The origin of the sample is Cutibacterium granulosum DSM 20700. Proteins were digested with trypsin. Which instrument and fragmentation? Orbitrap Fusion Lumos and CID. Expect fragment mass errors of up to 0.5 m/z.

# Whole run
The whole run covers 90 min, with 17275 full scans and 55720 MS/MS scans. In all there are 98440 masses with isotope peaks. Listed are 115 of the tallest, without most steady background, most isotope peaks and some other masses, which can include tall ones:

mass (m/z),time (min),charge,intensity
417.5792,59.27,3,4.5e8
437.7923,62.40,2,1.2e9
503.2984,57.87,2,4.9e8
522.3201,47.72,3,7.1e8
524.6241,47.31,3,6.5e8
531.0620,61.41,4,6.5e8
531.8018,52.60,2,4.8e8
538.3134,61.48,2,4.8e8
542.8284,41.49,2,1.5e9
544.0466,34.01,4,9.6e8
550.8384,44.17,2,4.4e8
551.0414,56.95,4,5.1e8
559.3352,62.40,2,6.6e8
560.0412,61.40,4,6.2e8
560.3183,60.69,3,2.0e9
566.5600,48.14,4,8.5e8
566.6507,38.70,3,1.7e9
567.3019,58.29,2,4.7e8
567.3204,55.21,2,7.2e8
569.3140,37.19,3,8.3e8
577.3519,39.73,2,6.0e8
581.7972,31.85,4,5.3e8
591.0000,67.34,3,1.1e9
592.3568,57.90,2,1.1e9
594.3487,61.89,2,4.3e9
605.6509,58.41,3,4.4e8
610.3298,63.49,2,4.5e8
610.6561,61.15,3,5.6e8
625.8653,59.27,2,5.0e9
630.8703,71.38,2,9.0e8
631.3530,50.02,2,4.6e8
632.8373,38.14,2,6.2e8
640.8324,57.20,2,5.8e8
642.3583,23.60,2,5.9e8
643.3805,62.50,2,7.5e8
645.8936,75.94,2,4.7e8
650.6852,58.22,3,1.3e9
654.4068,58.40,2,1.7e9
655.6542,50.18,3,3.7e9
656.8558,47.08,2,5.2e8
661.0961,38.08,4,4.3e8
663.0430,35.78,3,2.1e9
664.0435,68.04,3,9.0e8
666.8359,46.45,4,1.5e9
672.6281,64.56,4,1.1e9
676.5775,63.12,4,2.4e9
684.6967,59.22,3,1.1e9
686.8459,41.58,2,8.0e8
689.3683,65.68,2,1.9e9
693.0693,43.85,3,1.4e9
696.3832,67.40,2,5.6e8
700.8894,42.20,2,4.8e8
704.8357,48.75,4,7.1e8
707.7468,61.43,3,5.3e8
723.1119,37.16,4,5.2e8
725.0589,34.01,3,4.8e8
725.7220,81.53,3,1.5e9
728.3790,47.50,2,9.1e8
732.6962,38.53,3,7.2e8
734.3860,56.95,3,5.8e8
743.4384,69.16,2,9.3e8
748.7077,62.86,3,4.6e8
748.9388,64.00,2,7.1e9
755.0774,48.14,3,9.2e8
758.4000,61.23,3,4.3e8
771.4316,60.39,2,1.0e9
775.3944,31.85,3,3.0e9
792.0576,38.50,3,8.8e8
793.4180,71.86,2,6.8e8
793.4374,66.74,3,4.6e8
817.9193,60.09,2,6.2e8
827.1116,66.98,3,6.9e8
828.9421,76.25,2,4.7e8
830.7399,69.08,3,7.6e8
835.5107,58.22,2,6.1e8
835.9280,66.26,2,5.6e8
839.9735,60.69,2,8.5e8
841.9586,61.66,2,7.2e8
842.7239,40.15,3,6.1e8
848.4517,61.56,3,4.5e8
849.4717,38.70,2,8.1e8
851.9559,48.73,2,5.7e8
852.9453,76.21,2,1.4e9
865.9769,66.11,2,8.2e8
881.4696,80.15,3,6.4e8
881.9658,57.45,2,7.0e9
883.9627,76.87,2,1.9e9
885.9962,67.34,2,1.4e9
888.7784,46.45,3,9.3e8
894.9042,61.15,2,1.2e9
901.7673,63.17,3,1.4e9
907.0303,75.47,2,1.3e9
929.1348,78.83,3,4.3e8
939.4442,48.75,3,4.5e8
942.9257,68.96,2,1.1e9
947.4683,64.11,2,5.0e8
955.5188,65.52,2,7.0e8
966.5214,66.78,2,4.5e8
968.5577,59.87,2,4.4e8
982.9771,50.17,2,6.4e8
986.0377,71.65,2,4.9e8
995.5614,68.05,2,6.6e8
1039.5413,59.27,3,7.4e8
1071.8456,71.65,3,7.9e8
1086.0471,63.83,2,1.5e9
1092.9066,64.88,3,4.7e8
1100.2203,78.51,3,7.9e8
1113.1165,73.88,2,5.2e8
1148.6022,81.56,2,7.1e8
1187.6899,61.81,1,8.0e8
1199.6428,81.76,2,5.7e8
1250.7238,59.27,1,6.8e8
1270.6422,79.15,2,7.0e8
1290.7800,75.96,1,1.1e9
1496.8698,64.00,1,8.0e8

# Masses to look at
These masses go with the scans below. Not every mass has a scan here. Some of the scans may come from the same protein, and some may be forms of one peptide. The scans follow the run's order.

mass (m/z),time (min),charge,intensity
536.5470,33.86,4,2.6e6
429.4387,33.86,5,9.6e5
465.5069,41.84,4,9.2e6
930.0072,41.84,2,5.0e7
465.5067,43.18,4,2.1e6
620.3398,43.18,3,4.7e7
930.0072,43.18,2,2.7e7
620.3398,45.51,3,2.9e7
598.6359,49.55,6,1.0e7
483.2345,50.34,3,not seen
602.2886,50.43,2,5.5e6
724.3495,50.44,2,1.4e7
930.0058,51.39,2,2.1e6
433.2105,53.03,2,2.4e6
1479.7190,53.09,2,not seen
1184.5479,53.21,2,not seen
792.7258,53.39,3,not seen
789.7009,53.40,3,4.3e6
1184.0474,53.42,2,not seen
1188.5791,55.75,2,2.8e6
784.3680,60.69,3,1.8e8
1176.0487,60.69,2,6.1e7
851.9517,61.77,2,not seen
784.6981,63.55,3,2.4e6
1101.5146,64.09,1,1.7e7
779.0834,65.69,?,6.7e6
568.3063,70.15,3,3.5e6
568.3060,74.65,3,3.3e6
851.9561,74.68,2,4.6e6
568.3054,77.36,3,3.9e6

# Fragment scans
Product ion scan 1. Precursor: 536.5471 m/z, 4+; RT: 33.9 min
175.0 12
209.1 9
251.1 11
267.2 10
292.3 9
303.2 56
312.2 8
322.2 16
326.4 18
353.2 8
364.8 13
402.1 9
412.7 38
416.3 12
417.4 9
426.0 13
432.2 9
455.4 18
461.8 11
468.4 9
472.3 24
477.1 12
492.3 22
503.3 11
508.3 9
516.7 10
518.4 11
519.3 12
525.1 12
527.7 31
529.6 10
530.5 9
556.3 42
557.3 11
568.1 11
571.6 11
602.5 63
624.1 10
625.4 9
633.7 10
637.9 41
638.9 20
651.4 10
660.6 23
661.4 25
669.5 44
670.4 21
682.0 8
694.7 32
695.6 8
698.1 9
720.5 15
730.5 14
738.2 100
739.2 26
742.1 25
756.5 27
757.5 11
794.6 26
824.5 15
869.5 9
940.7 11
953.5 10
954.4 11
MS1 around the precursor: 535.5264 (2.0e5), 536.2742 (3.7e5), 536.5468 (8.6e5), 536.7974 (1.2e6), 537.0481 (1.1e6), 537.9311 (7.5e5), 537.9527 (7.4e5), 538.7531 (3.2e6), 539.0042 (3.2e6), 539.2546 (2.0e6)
Peak labels: 175.0 = y1 +R | 303.2 = y2 +K | 432.2 = y3 +E | 661.4 = y5 +QT | 824.5 = y6 +Y | 412.7 = y6++ | 953.5 = y7 +E | 602.5 = y9++ +HI | 637.9 = y10++ +A | 694.7 = y11++ +I | 738.2 = y12++ +S | 794.6 = y13++ +I | 455.4 = b4 | 556.3 = b5 +T | 669.5 = b6 +I | 756.5 = b7 +S | 869.5 = b8 +I | 940.7 = b9 +A | 660.6 = b12++ +HIE | 742.1 = b13++ +Y | 267.2 = b2-H2O or y4++ | 557.3 = b5 iso1 | 670.4 = b6 iso1 | 757.5 = b7 iso1
Proposed peptides:
1) QRGITISIAHIEYQTEKR, near certain, 99%
From: Elongation factor Tu (tuf, A0A9X5LVN5)

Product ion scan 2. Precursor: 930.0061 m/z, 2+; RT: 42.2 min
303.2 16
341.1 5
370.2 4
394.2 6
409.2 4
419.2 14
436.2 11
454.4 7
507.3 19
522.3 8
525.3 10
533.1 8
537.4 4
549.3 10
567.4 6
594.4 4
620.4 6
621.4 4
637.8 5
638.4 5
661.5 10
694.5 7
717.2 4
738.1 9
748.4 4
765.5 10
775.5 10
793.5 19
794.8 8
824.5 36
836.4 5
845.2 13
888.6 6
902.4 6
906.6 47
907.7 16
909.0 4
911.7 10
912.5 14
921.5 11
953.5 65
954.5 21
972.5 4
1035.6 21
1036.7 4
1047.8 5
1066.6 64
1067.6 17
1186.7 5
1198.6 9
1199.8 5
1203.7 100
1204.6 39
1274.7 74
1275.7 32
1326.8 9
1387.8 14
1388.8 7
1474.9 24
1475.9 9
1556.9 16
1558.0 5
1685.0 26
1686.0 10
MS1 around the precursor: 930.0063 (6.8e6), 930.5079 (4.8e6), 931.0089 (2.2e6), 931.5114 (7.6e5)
Relative to scan 1, this peptide measures about 284.16 Da lighter. The peaks in common include that scan's y2, y5, y6, y7, y10++, y11++, y12++ and y13++.
Peak labels: 303.2 = y2 +KR | 661.5 = y5 +QTE | 824.5 = y6 +Y | 953.5 = y7 +E | 1066.6 = y8 +I | 1203.7 = y9 +H | 1274.7 = y10 +A | 637.8 = y10++ | 1387.8 = y11 +I | 694.5 = y11++ | 1474.9 = y12 +S | 738.1 = y12++ | 794.8 = y13++ +I | 845.2 = y14++ +T | 793.5 = b8 | 906.6 = b9 +I | 1035.6 = b10 +E | 1198.6 = b11 +Y | 1326.8 = b12 +Q | 1556.9 = b14 +TE | 1685.0 = b15 +K | 1186.7 = y9-NH3 | 454.4 = b5-H2O | 567.4 = b6-H2O | 638.4 = b7-H2O | 775.5 = b8-H2O | 888.6 = b9-H2O | 765.5 = a8 | 907.7 = b9 iso1 | 954.5 = y7 iso1 | 1036.7 = b10 iso1 | 1067.6 = y8 iso1 | 1199.8 = b11 iso1 | 1204.6 = y9 iso1 | 1275.7 = y10 iso1 | 1388.8 = y11 iso1 | 1475.9 = y12 iso1 | 1558.0 = b14 iso1 | 1686.0 = b15 iso1
Proposed peptides:
1) GITISIAHIEYQTEKR, near certain, 99%
From: Elongation factor Tu (tuf, A0A9X5LVN5)

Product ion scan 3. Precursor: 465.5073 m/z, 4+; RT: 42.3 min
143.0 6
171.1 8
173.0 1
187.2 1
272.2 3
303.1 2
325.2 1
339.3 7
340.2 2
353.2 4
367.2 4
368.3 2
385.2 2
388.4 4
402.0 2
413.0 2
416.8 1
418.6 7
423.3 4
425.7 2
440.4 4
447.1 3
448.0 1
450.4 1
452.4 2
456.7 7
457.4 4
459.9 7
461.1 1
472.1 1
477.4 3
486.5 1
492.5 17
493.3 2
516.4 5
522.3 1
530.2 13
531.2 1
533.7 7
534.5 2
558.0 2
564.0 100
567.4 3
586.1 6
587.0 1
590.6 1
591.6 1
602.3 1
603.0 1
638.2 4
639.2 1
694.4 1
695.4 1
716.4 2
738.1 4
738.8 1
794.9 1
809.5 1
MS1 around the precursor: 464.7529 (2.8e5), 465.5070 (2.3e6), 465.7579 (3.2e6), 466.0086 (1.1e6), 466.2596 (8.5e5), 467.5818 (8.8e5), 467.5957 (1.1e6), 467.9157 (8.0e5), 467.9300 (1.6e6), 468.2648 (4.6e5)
Compared with scan 1, this peptide measures about 284.16 Da lighter. The peaks in common include that scan's y6++ and y12++. Shifted by that mass: that scan's b4 to 171.1 (b2 here), b5 to 272.2 (b3 here).
Peak labels: 413.0 = y6++ | 477.4 = y7++ +E | 533.7 = y8++ +I | 738.1 = y12++ | 492.5 = y12+++ | 530.2 = y13+++ +I | 564.0 = y14+++ +T | 171.1 = b2 +GI | 272.2 = b3 +T | 367.2 = b4-H2O | 567.4 = b6-H2O
Proposed peptides:
1) GITISIAHIEYQTEKR, near certain, 99%
From: Elongation factor Tu (tuf, A0A9X5LVN5)

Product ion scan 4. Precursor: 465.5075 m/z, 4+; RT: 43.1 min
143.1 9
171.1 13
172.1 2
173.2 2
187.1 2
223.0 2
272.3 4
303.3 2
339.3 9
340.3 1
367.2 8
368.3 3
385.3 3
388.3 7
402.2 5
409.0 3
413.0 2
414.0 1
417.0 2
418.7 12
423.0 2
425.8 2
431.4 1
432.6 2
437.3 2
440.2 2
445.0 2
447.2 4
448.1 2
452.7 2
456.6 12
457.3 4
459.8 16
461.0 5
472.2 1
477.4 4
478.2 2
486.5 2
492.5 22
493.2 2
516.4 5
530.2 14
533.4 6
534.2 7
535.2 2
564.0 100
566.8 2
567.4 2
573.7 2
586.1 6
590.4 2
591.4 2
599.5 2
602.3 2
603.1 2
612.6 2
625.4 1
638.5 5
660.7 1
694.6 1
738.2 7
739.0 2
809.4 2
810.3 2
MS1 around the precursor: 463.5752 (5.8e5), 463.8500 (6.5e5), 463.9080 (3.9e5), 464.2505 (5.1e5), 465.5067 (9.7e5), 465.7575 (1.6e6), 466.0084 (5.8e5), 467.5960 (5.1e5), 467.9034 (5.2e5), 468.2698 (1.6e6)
Same precursor as scan 3. Recurring here: scan 3's b2, b3, y12++, y12+++, y13+++ and y14+++.
Peak labels: 303.3 = y2 +KR | 533.4 = y4 +TE | 738.2 = y12++ | 492.5 = y12+++ | 530.2 = y13+++ +I | 564.0 = y14+++ +T | 171.1 = b2 +GI | 272.3 = b3 +T | 385.3 = b4 +I | 516.4 = y4-NH3 | 367.2 = b4-H2O | 143.1 = a2
Proposed peptides:
1) GITISIAHIEYQTEKR, near certain, 99%
From: Elongation factor Tu (tuf, A0A9X5LVN5)

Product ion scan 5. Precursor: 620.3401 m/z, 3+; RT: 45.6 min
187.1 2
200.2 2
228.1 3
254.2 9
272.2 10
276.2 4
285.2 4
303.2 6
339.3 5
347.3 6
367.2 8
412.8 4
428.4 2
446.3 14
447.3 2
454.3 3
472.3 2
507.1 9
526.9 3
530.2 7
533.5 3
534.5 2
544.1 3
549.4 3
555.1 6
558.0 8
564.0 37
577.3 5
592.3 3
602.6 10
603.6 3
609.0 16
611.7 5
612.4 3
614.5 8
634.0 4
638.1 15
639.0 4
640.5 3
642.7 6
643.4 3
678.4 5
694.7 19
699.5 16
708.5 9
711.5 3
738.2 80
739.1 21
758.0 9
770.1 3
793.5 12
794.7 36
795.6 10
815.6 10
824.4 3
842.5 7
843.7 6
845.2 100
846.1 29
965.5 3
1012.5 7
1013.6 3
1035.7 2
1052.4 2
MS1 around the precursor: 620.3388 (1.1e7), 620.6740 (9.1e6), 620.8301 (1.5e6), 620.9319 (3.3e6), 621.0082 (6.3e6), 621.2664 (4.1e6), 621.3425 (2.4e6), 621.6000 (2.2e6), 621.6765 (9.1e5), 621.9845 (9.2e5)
The same neutral mass as scan 2, in a different charge state, but 3 min later. Recurring here: scan 2's b10, y2, y6, y10++, y11++, y12++, y13++ and y14++.
Peak labels: 303.2 = y2 +KR | 824.4 = y6 | 602.6 = y9++ +HIE | 638.1 = y10++ +A | 694.7 = y11++ +I | 738.2 = y12++ +S | 794.7 = y13++ +I | 845.2 = y14++ +T | 564.0 = y14+++ | 272.2 = b3 +GIT | 472.3 = b5 +IS | 793.5 = b8 +IAH | 1035.7 = b10 +IE | 285.2 = y2-H2O | 643.4 = y5-H2O | 254.2 = b3-H2O | 367.2 = b4-H2O | 614.5 = prec-H2O+++
Proposed peptides:
1) GITISIAHIEYQTEKR, near certain, 99%
From: Elongation factor Tu (tuf, A0A9X5LVN5)

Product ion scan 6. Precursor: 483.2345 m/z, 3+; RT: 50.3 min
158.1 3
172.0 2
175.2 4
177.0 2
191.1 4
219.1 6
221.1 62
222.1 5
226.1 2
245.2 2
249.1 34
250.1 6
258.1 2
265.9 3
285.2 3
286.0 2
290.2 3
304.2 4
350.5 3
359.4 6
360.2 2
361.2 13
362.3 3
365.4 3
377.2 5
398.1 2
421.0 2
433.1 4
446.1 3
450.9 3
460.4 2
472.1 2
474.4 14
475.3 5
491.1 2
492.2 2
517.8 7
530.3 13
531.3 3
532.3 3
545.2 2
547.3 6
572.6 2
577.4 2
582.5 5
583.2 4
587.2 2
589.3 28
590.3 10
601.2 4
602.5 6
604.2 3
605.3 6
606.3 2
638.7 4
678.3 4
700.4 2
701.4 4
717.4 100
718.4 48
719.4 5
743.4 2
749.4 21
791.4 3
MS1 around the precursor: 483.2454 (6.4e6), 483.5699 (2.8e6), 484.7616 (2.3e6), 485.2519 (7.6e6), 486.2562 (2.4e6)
Peak labels: 175.2 = y1 +R | 304.2 = y2 +E | 433.1 = y3 +E | 530.3 = y4 +P | 601.2 = y5 +A | 602.5 = y10++ | 245.2 = b2 +PF | 604.2 = b5 +DMI | 531.3 = y4 iso1
Proposed peptides:
1) PFDMIDKAPEER, very likely, 90%
From: Elongation factor Tu (tuf, A0A9X5LVN5)

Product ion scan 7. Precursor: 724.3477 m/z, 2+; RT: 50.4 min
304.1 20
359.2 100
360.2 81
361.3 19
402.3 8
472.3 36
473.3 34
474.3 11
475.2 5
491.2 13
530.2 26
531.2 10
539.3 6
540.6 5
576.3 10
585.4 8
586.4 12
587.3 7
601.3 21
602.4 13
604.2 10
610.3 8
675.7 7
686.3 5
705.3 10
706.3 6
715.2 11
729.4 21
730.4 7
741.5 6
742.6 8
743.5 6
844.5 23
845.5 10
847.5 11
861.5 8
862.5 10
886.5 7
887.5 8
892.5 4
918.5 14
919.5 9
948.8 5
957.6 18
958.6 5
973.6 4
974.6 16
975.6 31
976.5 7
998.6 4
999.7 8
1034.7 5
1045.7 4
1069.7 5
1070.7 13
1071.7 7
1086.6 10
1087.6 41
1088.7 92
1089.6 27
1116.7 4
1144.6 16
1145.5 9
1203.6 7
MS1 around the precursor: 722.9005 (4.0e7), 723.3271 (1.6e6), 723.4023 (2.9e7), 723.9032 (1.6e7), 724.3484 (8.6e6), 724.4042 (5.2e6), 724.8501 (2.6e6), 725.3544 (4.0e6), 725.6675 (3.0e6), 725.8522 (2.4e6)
The same neutral mass as scan 6, in a different charge state and at about the same time. Recurring here: that scan's b5, y2, y4 and y5.
Peak labels: 304.1 = y2 +ER | 530.2 = y4 +PE | 601.3 = y5 +A | 729.4 = y6 +K | 844.5 = y7 +D | 957.6 = y8 +I | 1088.7 = y9 +M | 1203.6 = y10 +D | 491.2 = b4 | 604.2 = b5 +I | 847.5 = b7 +DK | 918.5 = b8 +A | 1144.6 = b10 +PE | 586.4 = b5-H2O | 998.6 = b9-NH3 | 576.3 = a5 | 1116.7 = a10 | 531.2 = y4 iso1 | 730.4 = y6 iso1 | 845.5 = y7 iso1 | 919.5 = b8 iso1 | 958.6 = y8 iso1 | 1089.6 = y9 iso1 | 1145.5 = b10 iso1
Proposed peptides:
1) PFDMIDKAPEER, near certain, 99%
From: Elongation factor Tu (tuf, A0A9X5LVN5)

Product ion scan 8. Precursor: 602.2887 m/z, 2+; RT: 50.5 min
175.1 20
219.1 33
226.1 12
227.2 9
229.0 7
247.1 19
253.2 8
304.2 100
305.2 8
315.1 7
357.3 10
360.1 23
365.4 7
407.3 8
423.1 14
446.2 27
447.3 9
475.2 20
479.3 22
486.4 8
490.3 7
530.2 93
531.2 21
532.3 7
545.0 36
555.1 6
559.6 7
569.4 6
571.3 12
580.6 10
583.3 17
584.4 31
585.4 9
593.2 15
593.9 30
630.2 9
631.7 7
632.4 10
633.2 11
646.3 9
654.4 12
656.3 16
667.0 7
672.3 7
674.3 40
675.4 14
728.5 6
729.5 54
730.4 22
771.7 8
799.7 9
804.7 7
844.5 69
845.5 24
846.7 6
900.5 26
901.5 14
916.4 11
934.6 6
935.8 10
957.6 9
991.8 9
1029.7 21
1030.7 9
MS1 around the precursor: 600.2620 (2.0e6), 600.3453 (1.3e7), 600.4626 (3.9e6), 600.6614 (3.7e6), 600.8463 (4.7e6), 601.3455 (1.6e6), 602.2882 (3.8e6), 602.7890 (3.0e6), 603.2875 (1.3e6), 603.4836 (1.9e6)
Compared with scan 7, the neutral mass is about 244.12 Da lighter. The two peak together, so the shorter may have broken off the longer in the ion source. Shared peaks include that scan's y2, y4, y6, y7 and y8. Shifted by that mass: scan 7's b4 to 247.1 (b2 here), b5 to 360.1 (b3 here), b8 to 674.3 (b6 here), b10 to 900.5 (b8 here).
Peak labels: 175.1 = y1 +R | 304.2 = y2 +E | 530.2 = y4 +PE | 729.5 = y6 +KA | 365.4 = y6++ | 844.5 = y7 +D | 957.6 = y8 +I | 479.3 = y8++ | 545.0 = y9++ +M | 247.1 = b2 +DM | 360.1 = b3 +I | 475.2 = b4 +D | 674.3 = b6 +KA | 900.5 = b8 +PE | 583.3 = y5-H2O | 229.0 = b2-H2O | 656.3 = b6-H2O | 219.1 = a2 | 646.3 = a6 | 593.2 = prec-H2O++ | 531.2 = y4 iso1 | 675.4 = b6 iso1 | 730.4 = y6 iso1 | 845.5 = y7 iso1 | 901.5 = b8 iso1
Proposed peptides:
1) DMIDKAPEER, near certain, 99%
From: Elongation factor Tu (tuf, A0A9X5LVN5)

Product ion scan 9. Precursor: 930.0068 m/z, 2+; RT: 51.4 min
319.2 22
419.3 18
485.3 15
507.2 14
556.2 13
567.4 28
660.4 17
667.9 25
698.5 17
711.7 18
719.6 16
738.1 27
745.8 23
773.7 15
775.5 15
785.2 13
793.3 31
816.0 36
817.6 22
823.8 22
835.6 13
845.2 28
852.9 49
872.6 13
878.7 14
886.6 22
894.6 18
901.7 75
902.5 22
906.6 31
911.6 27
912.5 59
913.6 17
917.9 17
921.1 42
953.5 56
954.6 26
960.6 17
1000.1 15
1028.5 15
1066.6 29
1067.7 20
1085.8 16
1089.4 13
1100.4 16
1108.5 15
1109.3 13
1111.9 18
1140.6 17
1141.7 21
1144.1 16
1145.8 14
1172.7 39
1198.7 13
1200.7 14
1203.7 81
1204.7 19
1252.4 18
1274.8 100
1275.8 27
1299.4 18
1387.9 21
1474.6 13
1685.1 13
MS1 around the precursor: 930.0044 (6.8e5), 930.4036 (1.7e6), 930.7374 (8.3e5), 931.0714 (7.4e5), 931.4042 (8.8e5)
Same precursor as scan 2, but 9 min later. Recurring here: that scan's b11, y7, y8, y9, y10, y11, y12++ and y14++.
Peak labels: 953.5 = y7 | 1066.6 = y8 +I | 1203.7 = y9 +H | 1274.8 = y10 +A | 1387.9 = y11 +I | 738.1 = y12++ +S | 845.2 = y14++ +TI | 901.7 = y15++ +I | 906.6 = b9 | 1198.7 = b11 +EY | 567.4 = b6-H2O | 775.5 = b8-H2O | 921.1 = prec-H2O++ | 954.6 = y7 iso1 | 1067.7 = y8 iso1 | 1204.7 = y9 iso1 | 1275.8 = y10 iso1
Proposed peptides:
1) GITISIAHIEYQTEKR, near certain, 99%
From: Elongation factor Tu (tuf, A0A9X5LVN5)

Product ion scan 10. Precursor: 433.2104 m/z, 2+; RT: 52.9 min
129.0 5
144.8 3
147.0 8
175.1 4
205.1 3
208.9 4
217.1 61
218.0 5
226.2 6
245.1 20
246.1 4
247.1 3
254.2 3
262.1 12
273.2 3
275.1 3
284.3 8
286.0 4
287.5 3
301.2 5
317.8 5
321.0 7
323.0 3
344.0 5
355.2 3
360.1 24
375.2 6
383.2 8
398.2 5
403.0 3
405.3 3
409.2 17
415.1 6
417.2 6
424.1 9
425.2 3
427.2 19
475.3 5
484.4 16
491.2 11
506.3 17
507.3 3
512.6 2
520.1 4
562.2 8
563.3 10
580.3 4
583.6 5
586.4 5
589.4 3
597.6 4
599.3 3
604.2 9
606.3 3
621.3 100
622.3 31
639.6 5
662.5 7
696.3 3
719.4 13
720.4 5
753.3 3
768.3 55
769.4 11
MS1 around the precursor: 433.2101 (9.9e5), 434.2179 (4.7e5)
Compared with scan 7, this peptide measures about 582.27 Da lighter. The peaks in common include scan 7's b4 and b5. Moved by the same mass: that scan's y6 to 147.0 (y1 here), y7 to 262.1 (y2 here), y8 to 375.2 (y3 here), y9 to 506.3 (y4 here), y10 to 621.3 (y5 here).
Peak labels: 147.0 = y1 +K | 262.1 = y2 +D | 375.2 = y3 +I | 506.3 = y4 +M | 621.3 = y5 +D | 768.3 = y6 +F | 245.1 = b2 +PF | 360.1 = b3 +D | 491.2 = b4 +M | 604.2 = b5 +I | 719.4 = b6 +D | 129.0 = y1-H2O | 217.1 = a2 | 424.1 = prec-H2O++ | 507.3 = y4 iso1 | 622.3 = y5 iso1 | 720.4 = b6 iso1 | 769.4 = y6 iso1
Proposed peptides:
1) PFDMIDK, near certain, 99%
From: Elongation factor Tu (tuf, A0A9X5LVN5)

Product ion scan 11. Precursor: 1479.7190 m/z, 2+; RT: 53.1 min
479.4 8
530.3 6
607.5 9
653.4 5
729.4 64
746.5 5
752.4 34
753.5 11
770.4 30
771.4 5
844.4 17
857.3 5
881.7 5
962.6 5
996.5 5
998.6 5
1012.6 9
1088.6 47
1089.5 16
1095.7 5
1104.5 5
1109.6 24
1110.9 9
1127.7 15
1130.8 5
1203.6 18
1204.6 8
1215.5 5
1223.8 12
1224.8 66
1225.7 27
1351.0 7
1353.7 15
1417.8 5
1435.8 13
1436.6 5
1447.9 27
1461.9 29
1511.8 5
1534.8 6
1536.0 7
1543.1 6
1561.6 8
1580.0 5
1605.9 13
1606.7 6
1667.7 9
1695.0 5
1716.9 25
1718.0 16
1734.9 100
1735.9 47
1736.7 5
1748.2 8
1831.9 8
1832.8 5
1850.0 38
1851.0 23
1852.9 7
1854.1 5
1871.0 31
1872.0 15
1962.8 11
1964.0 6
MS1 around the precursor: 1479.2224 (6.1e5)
Against scan 7, the neutral mass is about 1510.74 Da heavier. Shared peaks include scan 7's y4, y6, y7, y9 and y10.
Peak labels: 530.3 = y4 | 729.4 = y6 +KA | 844.4 = y7 +D | 1088.6 = y9 +MI | 1203.6 = y10 +D | 1447.9 = y12 +PF | 1534.8 = y13 +S | 1605.9 = y14 +A | 1734.9 = y15 +E | 1850.0 = y16 +N[Deamidated] | 1962.8 = y17 +L | 479.4 = b4 | 607.5 = b5 +K | 770.4 = b6 +Y | 996.5 = b8 +PE | 1109.6 = b9 +L | 1224.8 = b10 +N[Deamidated] | 1353.7 = b11 +E | 1511.8 = b13 +AS | 1871.0 = b16 +PFD | 1716.9 = y15-H2O | 1831.9 = y16-H2O | 752.4 = b6-H2O | 1852.9 = b16-H2O | 771.4 = b6 iso1 | 1089.5 = y9 iso1 | 1204.6 = y10 iso1 | 1225.7 = b10 iso1 | 1718.0 = y15-H2O iso1 | 1735.9 = y15 iso1 | 1851.0 = y16 iso1 | 1854.1 = b16-H2O iso1 | 1872.0 = b16 iso1 | 1964.0 = y17 iso1
Proposed peptides:
1) VLHEKYPELN[Deamidated]EASPFDMIDKAPEER, near certain, 99%
From: Elongation factor Tu (tuf, A0A9X5LVN5)

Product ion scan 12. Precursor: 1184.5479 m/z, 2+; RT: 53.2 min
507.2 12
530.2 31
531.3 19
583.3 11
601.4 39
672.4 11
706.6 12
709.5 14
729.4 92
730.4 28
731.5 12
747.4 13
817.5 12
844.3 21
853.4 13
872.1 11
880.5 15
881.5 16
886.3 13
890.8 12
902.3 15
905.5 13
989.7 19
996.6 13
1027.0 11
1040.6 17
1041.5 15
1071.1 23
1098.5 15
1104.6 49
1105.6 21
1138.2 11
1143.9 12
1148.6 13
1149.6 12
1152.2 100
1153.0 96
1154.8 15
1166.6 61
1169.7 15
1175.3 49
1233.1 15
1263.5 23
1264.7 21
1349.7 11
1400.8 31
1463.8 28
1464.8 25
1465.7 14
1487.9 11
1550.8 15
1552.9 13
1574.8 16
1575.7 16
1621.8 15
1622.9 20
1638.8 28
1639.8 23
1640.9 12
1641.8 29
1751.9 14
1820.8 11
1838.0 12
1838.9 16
Peak labels: 530.2 = y4 | 601.4 = y5 +A | 729.4 = y6 +K | 844.3 = y7 +D | 1104.6 = y9 +M[Oxidation]I | 1463.8 = y12 +PFD | 1550.8 = y13 +S | 1621.8 = y14 +A | 989.7 = y17++ +LNE | 817.5 = b7 | 1148.6 = b10 +SPF | 1263.5 = b11 +D | 1638.8 = b14 +M[Oxidation]ID | 1838.0 = b16 +KA | 583.3 = y5-H2O | 1349.7 = y11-NH3 | 886.3 = b8-H2O | 1820.8 = b16-NH3 | 1175.3 = prec-H2O++ | 730.4 = y6 iso1 | 1105.6 = y9 iso1 | 1149.6 = b10 iso1 | 1264.7 = b11 iso1 | 1464.8 = y12 iso1 | 1639.8 = b14 iso1 | 1838.9 = b16 iso1
Proposed peptides:
1) YPELNEASPFDM[Oxidation]IDKAPEER picked at isotope +1, near certain, 98%
From: Elongation factor Tu (tuf, A0A9X5LVN5)

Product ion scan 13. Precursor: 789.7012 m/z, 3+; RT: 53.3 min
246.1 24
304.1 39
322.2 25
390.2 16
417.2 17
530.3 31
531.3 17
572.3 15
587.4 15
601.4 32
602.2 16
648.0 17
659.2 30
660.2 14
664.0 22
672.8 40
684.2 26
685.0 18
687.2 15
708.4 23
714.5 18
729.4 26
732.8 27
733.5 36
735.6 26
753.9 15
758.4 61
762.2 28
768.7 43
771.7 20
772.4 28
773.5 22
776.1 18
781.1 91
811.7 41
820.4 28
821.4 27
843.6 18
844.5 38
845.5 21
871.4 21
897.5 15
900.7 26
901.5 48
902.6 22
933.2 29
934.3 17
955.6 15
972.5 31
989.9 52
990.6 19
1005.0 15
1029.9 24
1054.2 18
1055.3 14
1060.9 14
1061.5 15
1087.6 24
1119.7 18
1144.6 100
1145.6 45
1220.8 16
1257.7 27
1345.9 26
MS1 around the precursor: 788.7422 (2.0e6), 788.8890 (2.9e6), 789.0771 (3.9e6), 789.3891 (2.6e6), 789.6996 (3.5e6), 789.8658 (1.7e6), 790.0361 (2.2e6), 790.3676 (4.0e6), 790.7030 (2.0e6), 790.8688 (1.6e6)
Relative to scan 6, the neutral mass is about 919.40 Da heavier. The peaks in common include scan 6's y2, y4 and y5.
Peak labels: 304.1 = y2 +ER | 530.3 = y4 +PE | 601.4 = y5 +A | 729.4 = y6 +K | 844.5 = y7 +D | 684.2 = y11++ | 732.8 = y12++ +P | 776.1 = y13++ +S | 811.7 = y14++ +A | 933.2 = y16++ +NE | 989.9 = y17++ +L | 1054.2 = y18++ +E | 735.6 = y19+++ +P | 390.2 = b3 +YPE | 762.2 = b13++ | 1087.6 = y9-NH3 | 602.2 = y5 iso1 | 845.5 = y7 iso1
Proposed peptides:
1) YPELNEASPFDM[Oxidation]IDKAPEER, near certain, 99%
From: Elongation factor Tu (tuf, A0A9X5LVN5)

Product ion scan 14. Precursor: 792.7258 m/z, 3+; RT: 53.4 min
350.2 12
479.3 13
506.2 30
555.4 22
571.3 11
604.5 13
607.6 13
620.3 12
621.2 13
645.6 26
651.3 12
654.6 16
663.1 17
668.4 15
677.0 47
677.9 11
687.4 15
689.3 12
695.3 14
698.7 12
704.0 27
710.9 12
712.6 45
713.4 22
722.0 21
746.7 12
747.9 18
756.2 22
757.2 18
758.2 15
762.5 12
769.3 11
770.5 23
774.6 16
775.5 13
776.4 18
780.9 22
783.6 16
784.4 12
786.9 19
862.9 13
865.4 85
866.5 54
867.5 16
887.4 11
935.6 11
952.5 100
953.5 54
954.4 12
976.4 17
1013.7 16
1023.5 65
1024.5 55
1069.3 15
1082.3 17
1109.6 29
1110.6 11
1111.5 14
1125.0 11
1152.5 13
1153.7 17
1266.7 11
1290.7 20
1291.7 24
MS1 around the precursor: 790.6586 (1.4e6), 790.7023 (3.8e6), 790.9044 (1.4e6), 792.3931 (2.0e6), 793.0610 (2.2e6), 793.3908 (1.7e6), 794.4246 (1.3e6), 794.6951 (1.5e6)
Peak labels: 506.2 = y4 | 621.2 = y5 +D | 865.4 = y7 +PF | 952.5 = y8 +S | 1023.5 = y9 +A | 1152.5 = y10 +E | 1266.7 = y11 +N | 1013.7 = y17++ | 1082.3 = y18++ +H | 350.2 = b3 +VLH | 479.3 = b4 +E | 770.5 = b6 +KY | 1109.6 = b9 +PEL | 555.4 = b9++ | 677.0 = b11++ +NE | 712.6 = b12++ +A | 756.2 = b13++ +S | 935.6 = b16++ +PFD | 866.5 = y7 iso1 | 953.5 = y8 iso1 | 1110.6 = b9 iso1
Proposed peptides:
1) VLHEKYPELNEASPFDMIDK picked at isotope +1, very likely, 90%
From: Elongation factor Tu (tuf, A0A9X5LVN5)

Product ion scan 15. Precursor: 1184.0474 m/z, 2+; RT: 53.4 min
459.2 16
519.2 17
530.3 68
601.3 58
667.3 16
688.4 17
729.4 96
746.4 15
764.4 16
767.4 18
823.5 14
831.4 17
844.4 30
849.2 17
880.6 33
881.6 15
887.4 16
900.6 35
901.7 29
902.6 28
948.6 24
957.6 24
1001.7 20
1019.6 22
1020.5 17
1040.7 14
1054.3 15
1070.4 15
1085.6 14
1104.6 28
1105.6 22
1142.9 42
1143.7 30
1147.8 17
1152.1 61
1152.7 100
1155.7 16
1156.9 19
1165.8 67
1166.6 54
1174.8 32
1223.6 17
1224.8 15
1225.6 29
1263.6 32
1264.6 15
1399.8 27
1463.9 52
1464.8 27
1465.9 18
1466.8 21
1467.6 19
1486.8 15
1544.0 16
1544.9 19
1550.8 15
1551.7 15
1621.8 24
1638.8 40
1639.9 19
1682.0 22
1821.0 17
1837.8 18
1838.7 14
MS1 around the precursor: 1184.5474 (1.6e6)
The same neutral mass as scan 13, in a different charge state and at about the same time. The peaks in common include that scan's y4, y5, y6, y7 and y18++.
Peak labels: 530.3 = y4 | 601.3 = y5 +A | 729.4 = y6 +K | 844.4 = y7 +D | 957.6 = y8 +I | 1104.6 = y9 +M[Oxidation] | 1463.9 = y12 +PFD | 1550.8 = y13 +S | 1621.8 = y14 +A | 1054.3 = y18++ | 746.4 = b6 | 1263.6 = b11 | 1638.8 = b14 +M[Oxidation]ID | 1837.8 = b16 +KA | 887.4 = b8-NH3 | 1174.8 = prec-H2O++ | 1105.6 = y9 iso1 | 1264.6 = b11 iso1 | 1464.8 = y12 iso1 | 1551.7 = y13 iso1 | 1639.9 = b14 iso1 | 1838.7 = b16 iso1
Proposed peptides:
1) YPELNEASPFDM[Oxidation]IDKAPEER, near certain, 99%
From: Elongation factor Tu (tuf, A0A9X5LVN5)

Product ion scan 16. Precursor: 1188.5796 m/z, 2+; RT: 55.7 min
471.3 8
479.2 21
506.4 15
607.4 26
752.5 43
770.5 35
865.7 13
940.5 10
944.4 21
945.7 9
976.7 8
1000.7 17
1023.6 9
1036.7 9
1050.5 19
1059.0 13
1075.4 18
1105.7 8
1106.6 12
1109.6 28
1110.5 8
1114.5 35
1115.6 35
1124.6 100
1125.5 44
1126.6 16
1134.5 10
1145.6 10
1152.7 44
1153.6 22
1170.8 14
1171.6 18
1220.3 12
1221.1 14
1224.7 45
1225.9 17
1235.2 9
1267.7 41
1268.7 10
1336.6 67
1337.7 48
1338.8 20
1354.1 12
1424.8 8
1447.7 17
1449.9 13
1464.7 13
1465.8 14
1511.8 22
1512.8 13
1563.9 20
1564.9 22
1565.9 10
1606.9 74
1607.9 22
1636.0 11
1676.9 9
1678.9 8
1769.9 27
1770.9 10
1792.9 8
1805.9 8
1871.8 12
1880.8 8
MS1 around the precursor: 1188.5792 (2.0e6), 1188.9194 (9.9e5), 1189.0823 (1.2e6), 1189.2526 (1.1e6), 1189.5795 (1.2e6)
Relative to scan 11, this peptide measures about 582.28 Da lighter. Shared peaks include scan 11's b5, b6, b9, b10 and b13. Shifted by that mass: that scan's y9 to 506.4 (y4 here), y14 to 1023.6 (y9 here), y15 to 1152.7 (y10 here), y16 to 1267.7 (y11 here).
Peak labels: 506.4 = y4 | 1023.6 = y9 | 1152.7 = y10 +E | 1267.7 = y11 +N[Deamidated] | 1606.9 = y14 +PEL | 1769.9 = y15 +Y | 607.4 = b5 | 770.5 = b6 +Y | 1109.6 = b9 +PEL | 1224.7 = b10 +N[Deamidated] | 1424.8 = b12 +EA | 1511.8 = b13 +S | 752.5 = b6-H2O | 1110.5 = b9 iso1 | 1153.6 = y10 iso1 | 1225.9 = b10 iso1 | 1268.7 = y11 iso1 | 1512.8 = b13 iso1 | 1607.9 = y14 iso1 | 1770.9 = y15 iso1
Proposed peptides:
1) VLHEKYPELN[Deamidated]EASPFDMIDK, near certain, 99%
From: Elongation factor Tu (tuf, A0A9X5LVN5)

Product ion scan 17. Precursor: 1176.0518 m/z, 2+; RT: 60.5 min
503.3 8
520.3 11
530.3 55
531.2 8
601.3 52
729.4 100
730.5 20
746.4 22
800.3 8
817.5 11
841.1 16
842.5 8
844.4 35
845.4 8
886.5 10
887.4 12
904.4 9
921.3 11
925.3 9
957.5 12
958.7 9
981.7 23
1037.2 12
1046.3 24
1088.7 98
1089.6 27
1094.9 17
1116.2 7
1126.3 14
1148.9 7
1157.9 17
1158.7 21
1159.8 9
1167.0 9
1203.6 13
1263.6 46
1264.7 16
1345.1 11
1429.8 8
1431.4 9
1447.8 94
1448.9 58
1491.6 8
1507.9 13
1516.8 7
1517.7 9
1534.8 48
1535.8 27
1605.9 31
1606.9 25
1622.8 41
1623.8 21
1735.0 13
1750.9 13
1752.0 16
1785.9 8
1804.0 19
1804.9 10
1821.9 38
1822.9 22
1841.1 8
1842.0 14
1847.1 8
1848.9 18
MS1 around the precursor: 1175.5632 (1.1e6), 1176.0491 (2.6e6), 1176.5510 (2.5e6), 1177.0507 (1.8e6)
Against scan 15, the neutral mass is about 15.99 Da lighter. Shared peaks include scan 15's b6, b11, y4, y5, y6, y7 and y8. Moved by the same mass: scan 15's b14 to 1622.8, b16 to 1821.9, y9 to 1088.7, y12 to 1447.8, y13 to 1534.8.
Peak labels: 530.3 = y4 | 601.3 = y5 +A | 729.4 = y6 +K | 844.4 = y7 +D | 957.5 = y8 +I | 1088.7 = y9 +M | 1203.6 = y10 +D | 1447.8 = y12 +PF | 1534.8 = y13 +S | 1605.9 = y14 +A | 1735.0 = y15 +E | 1848.9 = y16 +N | 925.3 = y16++ | 981.7 = y17++ +L | 1046.3 = y18++ +E | 1094.9 = y19++ +P | 503.3 = b4 | 746.4 = b6 +NE | 817.5 = b7 +A | 904.4 = b8 +S | 1263.6 = b11 +PFD | 1507.9 = b13 +MI | 1622.8 = b14 +D | 1750.9 = b15 +K | 1821.9 = b16 +A | 1429.8 = y12-H2O | 1516.8 = y13-H2O | 1517.7 = y13-NH3 | 1037.2 = y18-H2O++ | 800.3 = b7-NH3 | 886.5 = b8-H2O | 887.4 = b8-NH3 | 1804.0 = b16-H2O | 1167.0 = prec-H2O++ | 531.2 = y4 iso1 | 730.5 = y6 iso1 | 845.4 = y7 iso1 | 1089.6 = y9 iso1 | 1264.7 = b11 iso1 | 1448.9 = y12 iso1 | 1535.8 = y13 iso1 | 1606.9 = y14 iso1 | 1623.8 = b14 iso1 | 1752.0 = b15 iso1 | 1804.9 = b16-H2O iso1 | 1822.9 = b16 iso1
Proposed peptides:
1) YPELNEASPFDMIDKAPEER, near certain, 99%
From: Elongation factor Tu (tuf, A0A9X5LVN5)

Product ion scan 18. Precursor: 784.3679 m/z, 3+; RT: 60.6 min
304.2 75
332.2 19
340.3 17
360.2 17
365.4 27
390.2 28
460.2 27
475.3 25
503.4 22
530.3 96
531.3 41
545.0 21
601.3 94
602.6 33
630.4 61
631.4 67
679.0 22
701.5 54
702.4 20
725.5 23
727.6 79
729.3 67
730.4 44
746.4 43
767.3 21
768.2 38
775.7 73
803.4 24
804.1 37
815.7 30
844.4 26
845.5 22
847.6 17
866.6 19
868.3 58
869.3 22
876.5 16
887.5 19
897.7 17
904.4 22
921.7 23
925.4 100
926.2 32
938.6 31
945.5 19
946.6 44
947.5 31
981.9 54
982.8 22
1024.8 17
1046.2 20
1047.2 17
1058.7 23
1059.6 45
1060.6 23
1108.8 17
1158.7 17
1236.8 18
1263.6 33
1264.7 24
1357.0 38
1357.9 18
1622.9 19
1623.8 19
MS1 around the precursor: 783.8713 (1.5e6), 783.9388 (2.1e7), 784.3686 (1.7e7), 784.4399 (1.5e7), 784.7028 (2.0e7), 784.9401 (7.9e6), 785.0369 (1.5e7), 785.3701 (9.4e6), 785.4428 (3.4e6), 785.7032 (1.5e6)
The same neutral mass as scan 17, in a different charge state and at about the same time. Recurring here: that scan's b11, y4, y5, y6, y7, y16++, y17++ and y18++.
Peak labels: 304.2 = y2 +ER | 530.3 = y4 +PE | 601.3 = y5 +A | 729.3 = y6 +K | 365.4 = y6++ | 844.4 = y7 +D | 545.0 = y9++ +MI | 602.6 = y10++ +D | 768.2 = y13++ +SPF | 868.3 = y15++ +EA | 925.4 = y16++ +N | 981.9 = y17++ +L | 1046.2 = y18++ +E | 390.2 = b3 +YPE | 503.4 = b4 +L | 746.4 = b6 +NE | 904.4 = b8 +AS | 1263.6 = b11 +PFD | 1024.8 = b18++ | 887.5 = b8-NH3 | 475.3 = a4 | 531.3 = y4 iso1 | 1264.7 = b11 iso1
Proposed peptides:
1) YPELNEASPFDMIDKAPEER, near certain, 99%
From: Elongation factor Tu (tuf, A0A9X5LVN5)

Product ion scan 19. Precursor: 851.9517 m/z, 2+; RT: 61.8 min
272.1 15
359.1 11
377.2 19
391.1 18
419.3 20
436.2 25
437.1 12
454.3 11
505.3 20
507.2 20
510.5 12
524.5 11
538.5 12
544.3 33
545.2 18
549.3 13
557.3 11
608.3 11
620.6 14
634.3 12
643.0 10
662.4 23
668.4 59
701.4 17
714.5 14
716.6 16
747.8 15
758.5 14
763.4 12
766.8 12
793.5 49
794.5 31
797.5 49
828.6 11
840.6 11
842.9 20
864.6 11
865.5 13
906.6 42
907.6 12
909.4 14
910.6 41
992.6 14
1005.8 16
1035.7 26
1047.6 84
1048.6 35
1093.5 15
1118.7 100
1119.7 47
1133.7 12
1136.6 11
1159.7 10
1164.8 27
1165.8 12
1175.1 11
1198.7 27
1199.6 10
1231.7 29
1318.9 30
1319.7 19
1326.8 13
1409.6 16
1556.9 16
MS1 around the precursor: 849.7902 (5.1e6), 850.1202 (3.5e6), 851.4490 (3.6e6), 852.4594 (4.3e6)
Relative to scan 2, this peptide measures about 156.11 Da lighter. The peaks in common include scan 2's b8, b9, b10, b11, b12 and b14. Shifted by that mass: that scan's y5 to 505.3 (y4 here), y6 to 668.4 (y5 here), y7 to 797.5 (y6 here), y8 to 910.6 (y7 here), y9 to 1047.6 (y8 here).
Peak labels: 377.2 = y3 +TEK | 505.3 = y4 +Q | 668.4 = y5 +Y | 797.5 = y6 +E | 910.6 = y7 +I | 1047.6 = y8 +H | 524.5 = y8++ | 1118.7 = y9 +A | 1231.7 = y10 +I | 1318.9 = y11 +S | 716.6 = y12++ +I | 793.5 = b8 | 906.6 = b9 +I | 1035.7 = b10 +E | 1198.7 = b11 +Y | 1326.8 = b12 +Q | 714.5 = b13++ +T | 1556.9 = b14 +E | 454.3 = b5-H2O | 794.5 = b8 iso1 | 907.6 = b9 iso1 | 1048.6 = y8 iso1 | 1119.7 = y9 iso1 | 1199.6 = b11 iso1 | 1319.7 = y11 iso1
Proposed peptides:
1) GITISIAHIEYQTEK, near certain, 99%
From: Elongation factor Tu (tuf, A0A9X5LVN5)

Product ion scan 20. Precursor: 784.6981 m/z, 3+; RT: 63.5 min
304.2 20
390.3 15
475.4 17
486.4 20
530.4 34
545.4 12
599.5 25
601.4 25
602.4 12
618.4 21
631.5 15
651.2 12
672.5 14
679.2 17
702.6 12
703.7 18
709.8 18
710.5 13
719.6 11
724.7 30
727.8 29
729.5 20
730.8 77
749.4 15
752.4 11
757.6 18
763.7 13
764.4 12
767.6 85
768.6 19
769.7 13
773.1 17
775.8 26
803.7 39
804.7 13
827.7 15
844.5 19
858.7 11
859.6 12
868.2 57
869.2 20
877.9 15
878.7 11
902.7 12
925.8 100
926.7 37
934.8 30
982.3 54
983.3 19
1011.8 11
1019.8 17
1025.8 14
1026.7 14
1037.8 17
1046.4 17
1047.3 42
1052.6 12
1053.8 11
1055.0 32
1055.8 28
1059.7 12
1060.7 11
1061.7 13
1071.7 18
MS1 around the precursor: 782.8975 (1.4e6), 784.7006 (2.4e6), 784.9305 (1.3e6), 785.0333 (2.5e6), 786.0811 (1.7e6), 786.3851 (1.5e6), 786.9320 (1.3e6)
Against scan 17, this peptide measures about 0.98 Da heavier. Shared peaks include scan 17's y4, y5, y6 and y7.
Peak labels: 304.2 = y2 +ER | 530.4 = y4 +PE | 601.4 = y5 +A | 729.5 = y6 +K | 844.5 = y7 +D | 803.7 = y14++ | 868.2 = y15++ +E | 925.8 = y16++ +N[Deamidated] | 982.3 = y17++ +L | 730.8 = y19+++ +PE | 390.3 = b3 +YPE | 618.4 = b5 +LN[Deamidated] | 475.4 = a4
Proposed peptides:
1) YPELN[Deamidated]EASPFDMIDKAPEER, likely, 80%
From: Elongation factor Tu (tuf, A0A9X5LVN5), if the peptide is right

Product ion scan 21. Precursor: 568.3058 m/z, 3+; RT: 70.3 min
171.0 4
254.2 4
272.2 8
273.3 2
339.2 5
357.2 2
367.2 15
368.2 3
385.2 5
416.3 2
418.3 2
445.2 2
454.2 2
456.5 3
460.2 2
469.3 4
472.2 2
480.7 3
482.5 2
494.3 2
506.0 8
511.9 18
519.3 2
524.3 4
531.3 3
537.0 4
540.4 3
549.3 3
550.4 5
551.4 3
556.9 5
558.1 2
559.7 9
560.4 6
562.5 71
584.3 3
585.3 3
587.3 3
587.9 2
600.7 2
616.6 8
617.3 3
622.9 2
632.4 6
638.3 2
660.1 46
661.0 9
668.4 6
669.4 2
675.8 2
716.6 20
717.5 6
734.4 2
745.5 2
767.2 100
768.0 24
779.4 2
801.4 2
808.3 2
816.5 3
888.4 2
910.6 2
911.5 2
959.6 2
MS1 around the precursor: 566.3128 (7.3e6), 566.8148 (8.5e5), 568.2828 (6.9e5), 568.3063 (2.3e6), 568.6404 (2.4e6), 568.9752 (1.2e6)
Same neutral mass as scan 19, in a different charge state, but 9 min later. Recurring here: scan 19's y5, y7, y8++ and y12++.
Peak labels: 668.4 = y5 | 910.6 = y7 +IE | 524.3 = y8++ +H | 559.7 = y9++ +A | 616.6 = y10++ +I | 660.1 = y11++ +S | 716.6 = y12++ +I | 767.2 = y13++ +T | 511.9 = y13+++ | 171.0 = b2 +GI | 272.2 = b3 +T | 385.2 = b4 +I | 472.2 = b5 +S | 585.3 = b6 +I | 254.2 = b3-H2O | 367.2 = b4-H2O | 562.5 = prec-H2O+++ | 368.2 = b4-H2O iso1 | 669.4 = y5 iso1
Proposed peptides:
1) GITISIAHIEYQTEK, near certain, 99%
From: Elongation factor Tu (tuf, A0A9X5LVN5)

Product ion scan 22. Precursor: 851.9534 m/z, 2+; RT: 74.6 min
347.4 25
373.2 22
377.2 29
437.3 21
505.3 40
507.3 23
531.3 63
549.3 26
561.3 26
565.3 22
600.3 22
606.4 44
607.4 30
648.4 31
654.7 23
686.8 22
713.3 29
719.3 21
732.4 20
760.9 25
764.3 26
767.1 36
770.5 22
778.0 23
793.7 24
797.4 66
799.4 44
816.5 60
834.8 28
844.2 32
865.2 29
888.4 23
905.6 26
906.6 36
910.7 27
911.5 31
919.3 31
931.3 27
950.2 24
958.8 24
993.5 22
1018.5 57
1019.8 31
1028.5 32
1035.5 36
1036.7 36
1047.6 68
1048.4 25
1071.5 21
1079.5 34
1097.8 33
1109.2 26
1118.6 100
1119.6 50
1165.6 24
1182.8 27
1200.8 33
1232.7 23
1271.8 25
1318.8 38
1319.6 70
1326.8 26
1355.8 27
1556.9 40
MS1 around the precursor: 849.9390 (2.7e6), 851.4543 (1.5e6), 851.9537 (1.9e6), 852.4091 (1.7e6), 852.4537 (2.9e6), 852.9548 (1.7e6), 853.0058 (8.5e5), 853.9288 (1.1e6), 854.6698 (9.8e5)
The same precursor as scan 19, but 13 min later. Recurring here: scan 19's b12, b14, y3, y4, y6, y8, y9 and y11.
Peak labels: 377.2 = y3 +TEK | 505.3 = y4 +Q | 797.4 = y6 +EY | 1047.6 = y8 +HI | 1118.6 = y9 +A | 1318.8 = y11 +SI | 767.1 = y13++ +TI | 906.6 = b9 | 1035.5 = b10 +E | 1326.8 = b12 +YQ | 1556.9 = b14 +TE | 1048.4 = y8 iso1 | 1119.6 = y9 iso1
Proposed peptides:
1) GITISIAHIEYQTEK, near certain, 99%
From: Elongation factor Tu (tuf, A0A9X5LVN5)

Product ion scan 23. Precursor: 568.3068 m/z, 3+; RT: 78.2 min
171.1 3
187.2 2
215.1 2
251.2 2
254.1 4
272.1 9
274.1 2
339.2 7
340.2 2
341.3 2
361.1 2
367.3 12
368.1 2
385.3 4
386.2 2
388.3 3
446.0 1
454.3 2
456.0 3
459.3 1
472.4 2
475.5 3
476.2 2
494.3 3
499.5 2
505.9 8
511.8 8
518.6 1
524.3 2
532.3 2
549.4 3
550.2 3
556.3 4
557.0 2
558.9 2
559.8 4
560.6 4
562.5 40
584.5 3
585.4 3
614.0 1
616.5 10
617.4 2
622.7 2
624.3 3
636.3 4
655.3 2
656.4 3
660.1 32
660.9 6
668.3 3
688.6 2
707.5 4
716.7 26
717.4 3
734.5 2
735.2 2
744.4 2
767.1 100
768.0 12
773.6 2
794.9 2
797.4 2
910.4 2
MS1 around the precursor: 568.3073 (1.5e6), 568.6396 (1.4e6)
The same precursor as scan 21, but 8 min later. Shared peaks include that scan's y5, y7, y9++, y10++, y11++, y12++, y13++ and y13+++.
Peak labels: 668.3 = y5 | 910.4 = y7 +IE | 559.8 = y9++ +AH | 616.5 = y10++ +I | 660.1 = y11++ +S | 716.7 = y12++ +I | 767.1 = y13++ +T | 511.8 = y13+++ | 171.1 = b2 +GI | 272.1 = b3 +T | 385.3 = b4 +I | 472.4 = b5 +S | 585.4 = b6 +I | 656.4 = b7 +A | 254.1 = b3-H2O | 505.9 = y13-H2O+++ or y13-NH3+++ | 562.5 = prec-H2O+++
Proposed peptides:
1) GITISIAHIEYQTEK, near certain, 99%
From: Elongation factor Tu (tuf, A0A9X5LVN5)

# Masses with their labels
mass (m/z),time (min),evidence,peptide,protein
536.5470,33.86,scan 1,QRGITISIAHIEYQTEKR,tuf
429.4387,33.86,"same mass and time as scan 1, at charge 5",QRGITISIAHIEYQTEKR,tuf
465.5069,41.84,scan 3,GITISIAHIEYQTEKR,tuf
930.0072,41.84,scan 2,GITISIAHIEYQTEKR,tuf
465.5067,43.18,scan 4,GITISIAHIEYQTEKR,tuf
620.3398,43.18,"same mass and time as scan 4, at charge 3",GITISIAHIEYQTEKR,tuf
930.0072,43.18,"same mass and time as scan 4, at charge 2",GITISIAHIEYQTEKR,tuf
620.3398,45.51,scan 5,GITISIAHIEYQTEKR,tuf
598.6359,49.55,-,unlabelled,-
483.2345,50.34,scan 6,PFDMIDKAPEER,tuf
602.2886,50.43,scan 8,DMIDKAPEER,tuf
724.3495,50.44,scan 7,PFDMIDKAPEER,tuf
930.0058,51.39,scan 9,GITISIAHIEYQTEKR,tuf
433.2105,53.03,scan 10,PFDMIDK,tuf
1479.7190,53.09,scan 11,VLHEKYPELN[Deamidated]EASPFDMIDKAPEER,tuf
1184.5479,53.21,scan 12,YPELNEASPFDM[Oxidation]IDKAPEER picked at isotope +1,tuf
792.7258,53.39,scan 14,VLHEKYPELNEASPFDMIDK picked at isotope +1,tuf
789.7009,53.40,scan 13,YPELNEASPFDM[Oxidation]IDKAPEER,tuf
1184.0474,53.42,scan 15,YPELNEASPFDM[Oxidation]IDKAPEER,tuf
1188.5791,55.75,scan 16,VLHEKYPELN[Deamidated]EASPFDMIDK,tuf
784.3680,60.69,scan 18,YPELNEASPFDMIDKAPEER,tuf
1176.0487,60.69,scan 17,YPELNEASPFDMIDKAPEER,tuf
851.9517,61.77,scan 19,GITISIAHIEYQTEK,tuf
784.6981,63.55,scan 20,YPELN[Deamidated]EASPFDMIDKAPEER (uncertain),"tuf, if the peptide is right"
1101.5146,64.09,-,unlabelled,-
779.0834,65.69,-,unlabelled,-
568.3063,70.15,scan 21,GITISIAHIEYQTEK,tuf
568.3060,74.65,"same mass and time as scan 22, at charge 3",GITISIAHIEYQTEK,tuf
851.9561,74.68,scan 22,GITISIAHIEYQTEK,tuf
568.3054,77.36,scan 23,GITISIAHIEYQTEK,tuf

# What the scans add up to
- Scans 1, 2, 3, 4, 5, 6, 7, 8, 9, 10, 11, 12, 13, 14, 15, 16, 17, 18, 19, 21, 22 and 23: 9 peptides of Elongation factor Tu (tuf, A0A9X5LVN5). These scans cover residues 35-77 of its 397 residues. Scan 20 may belong here too.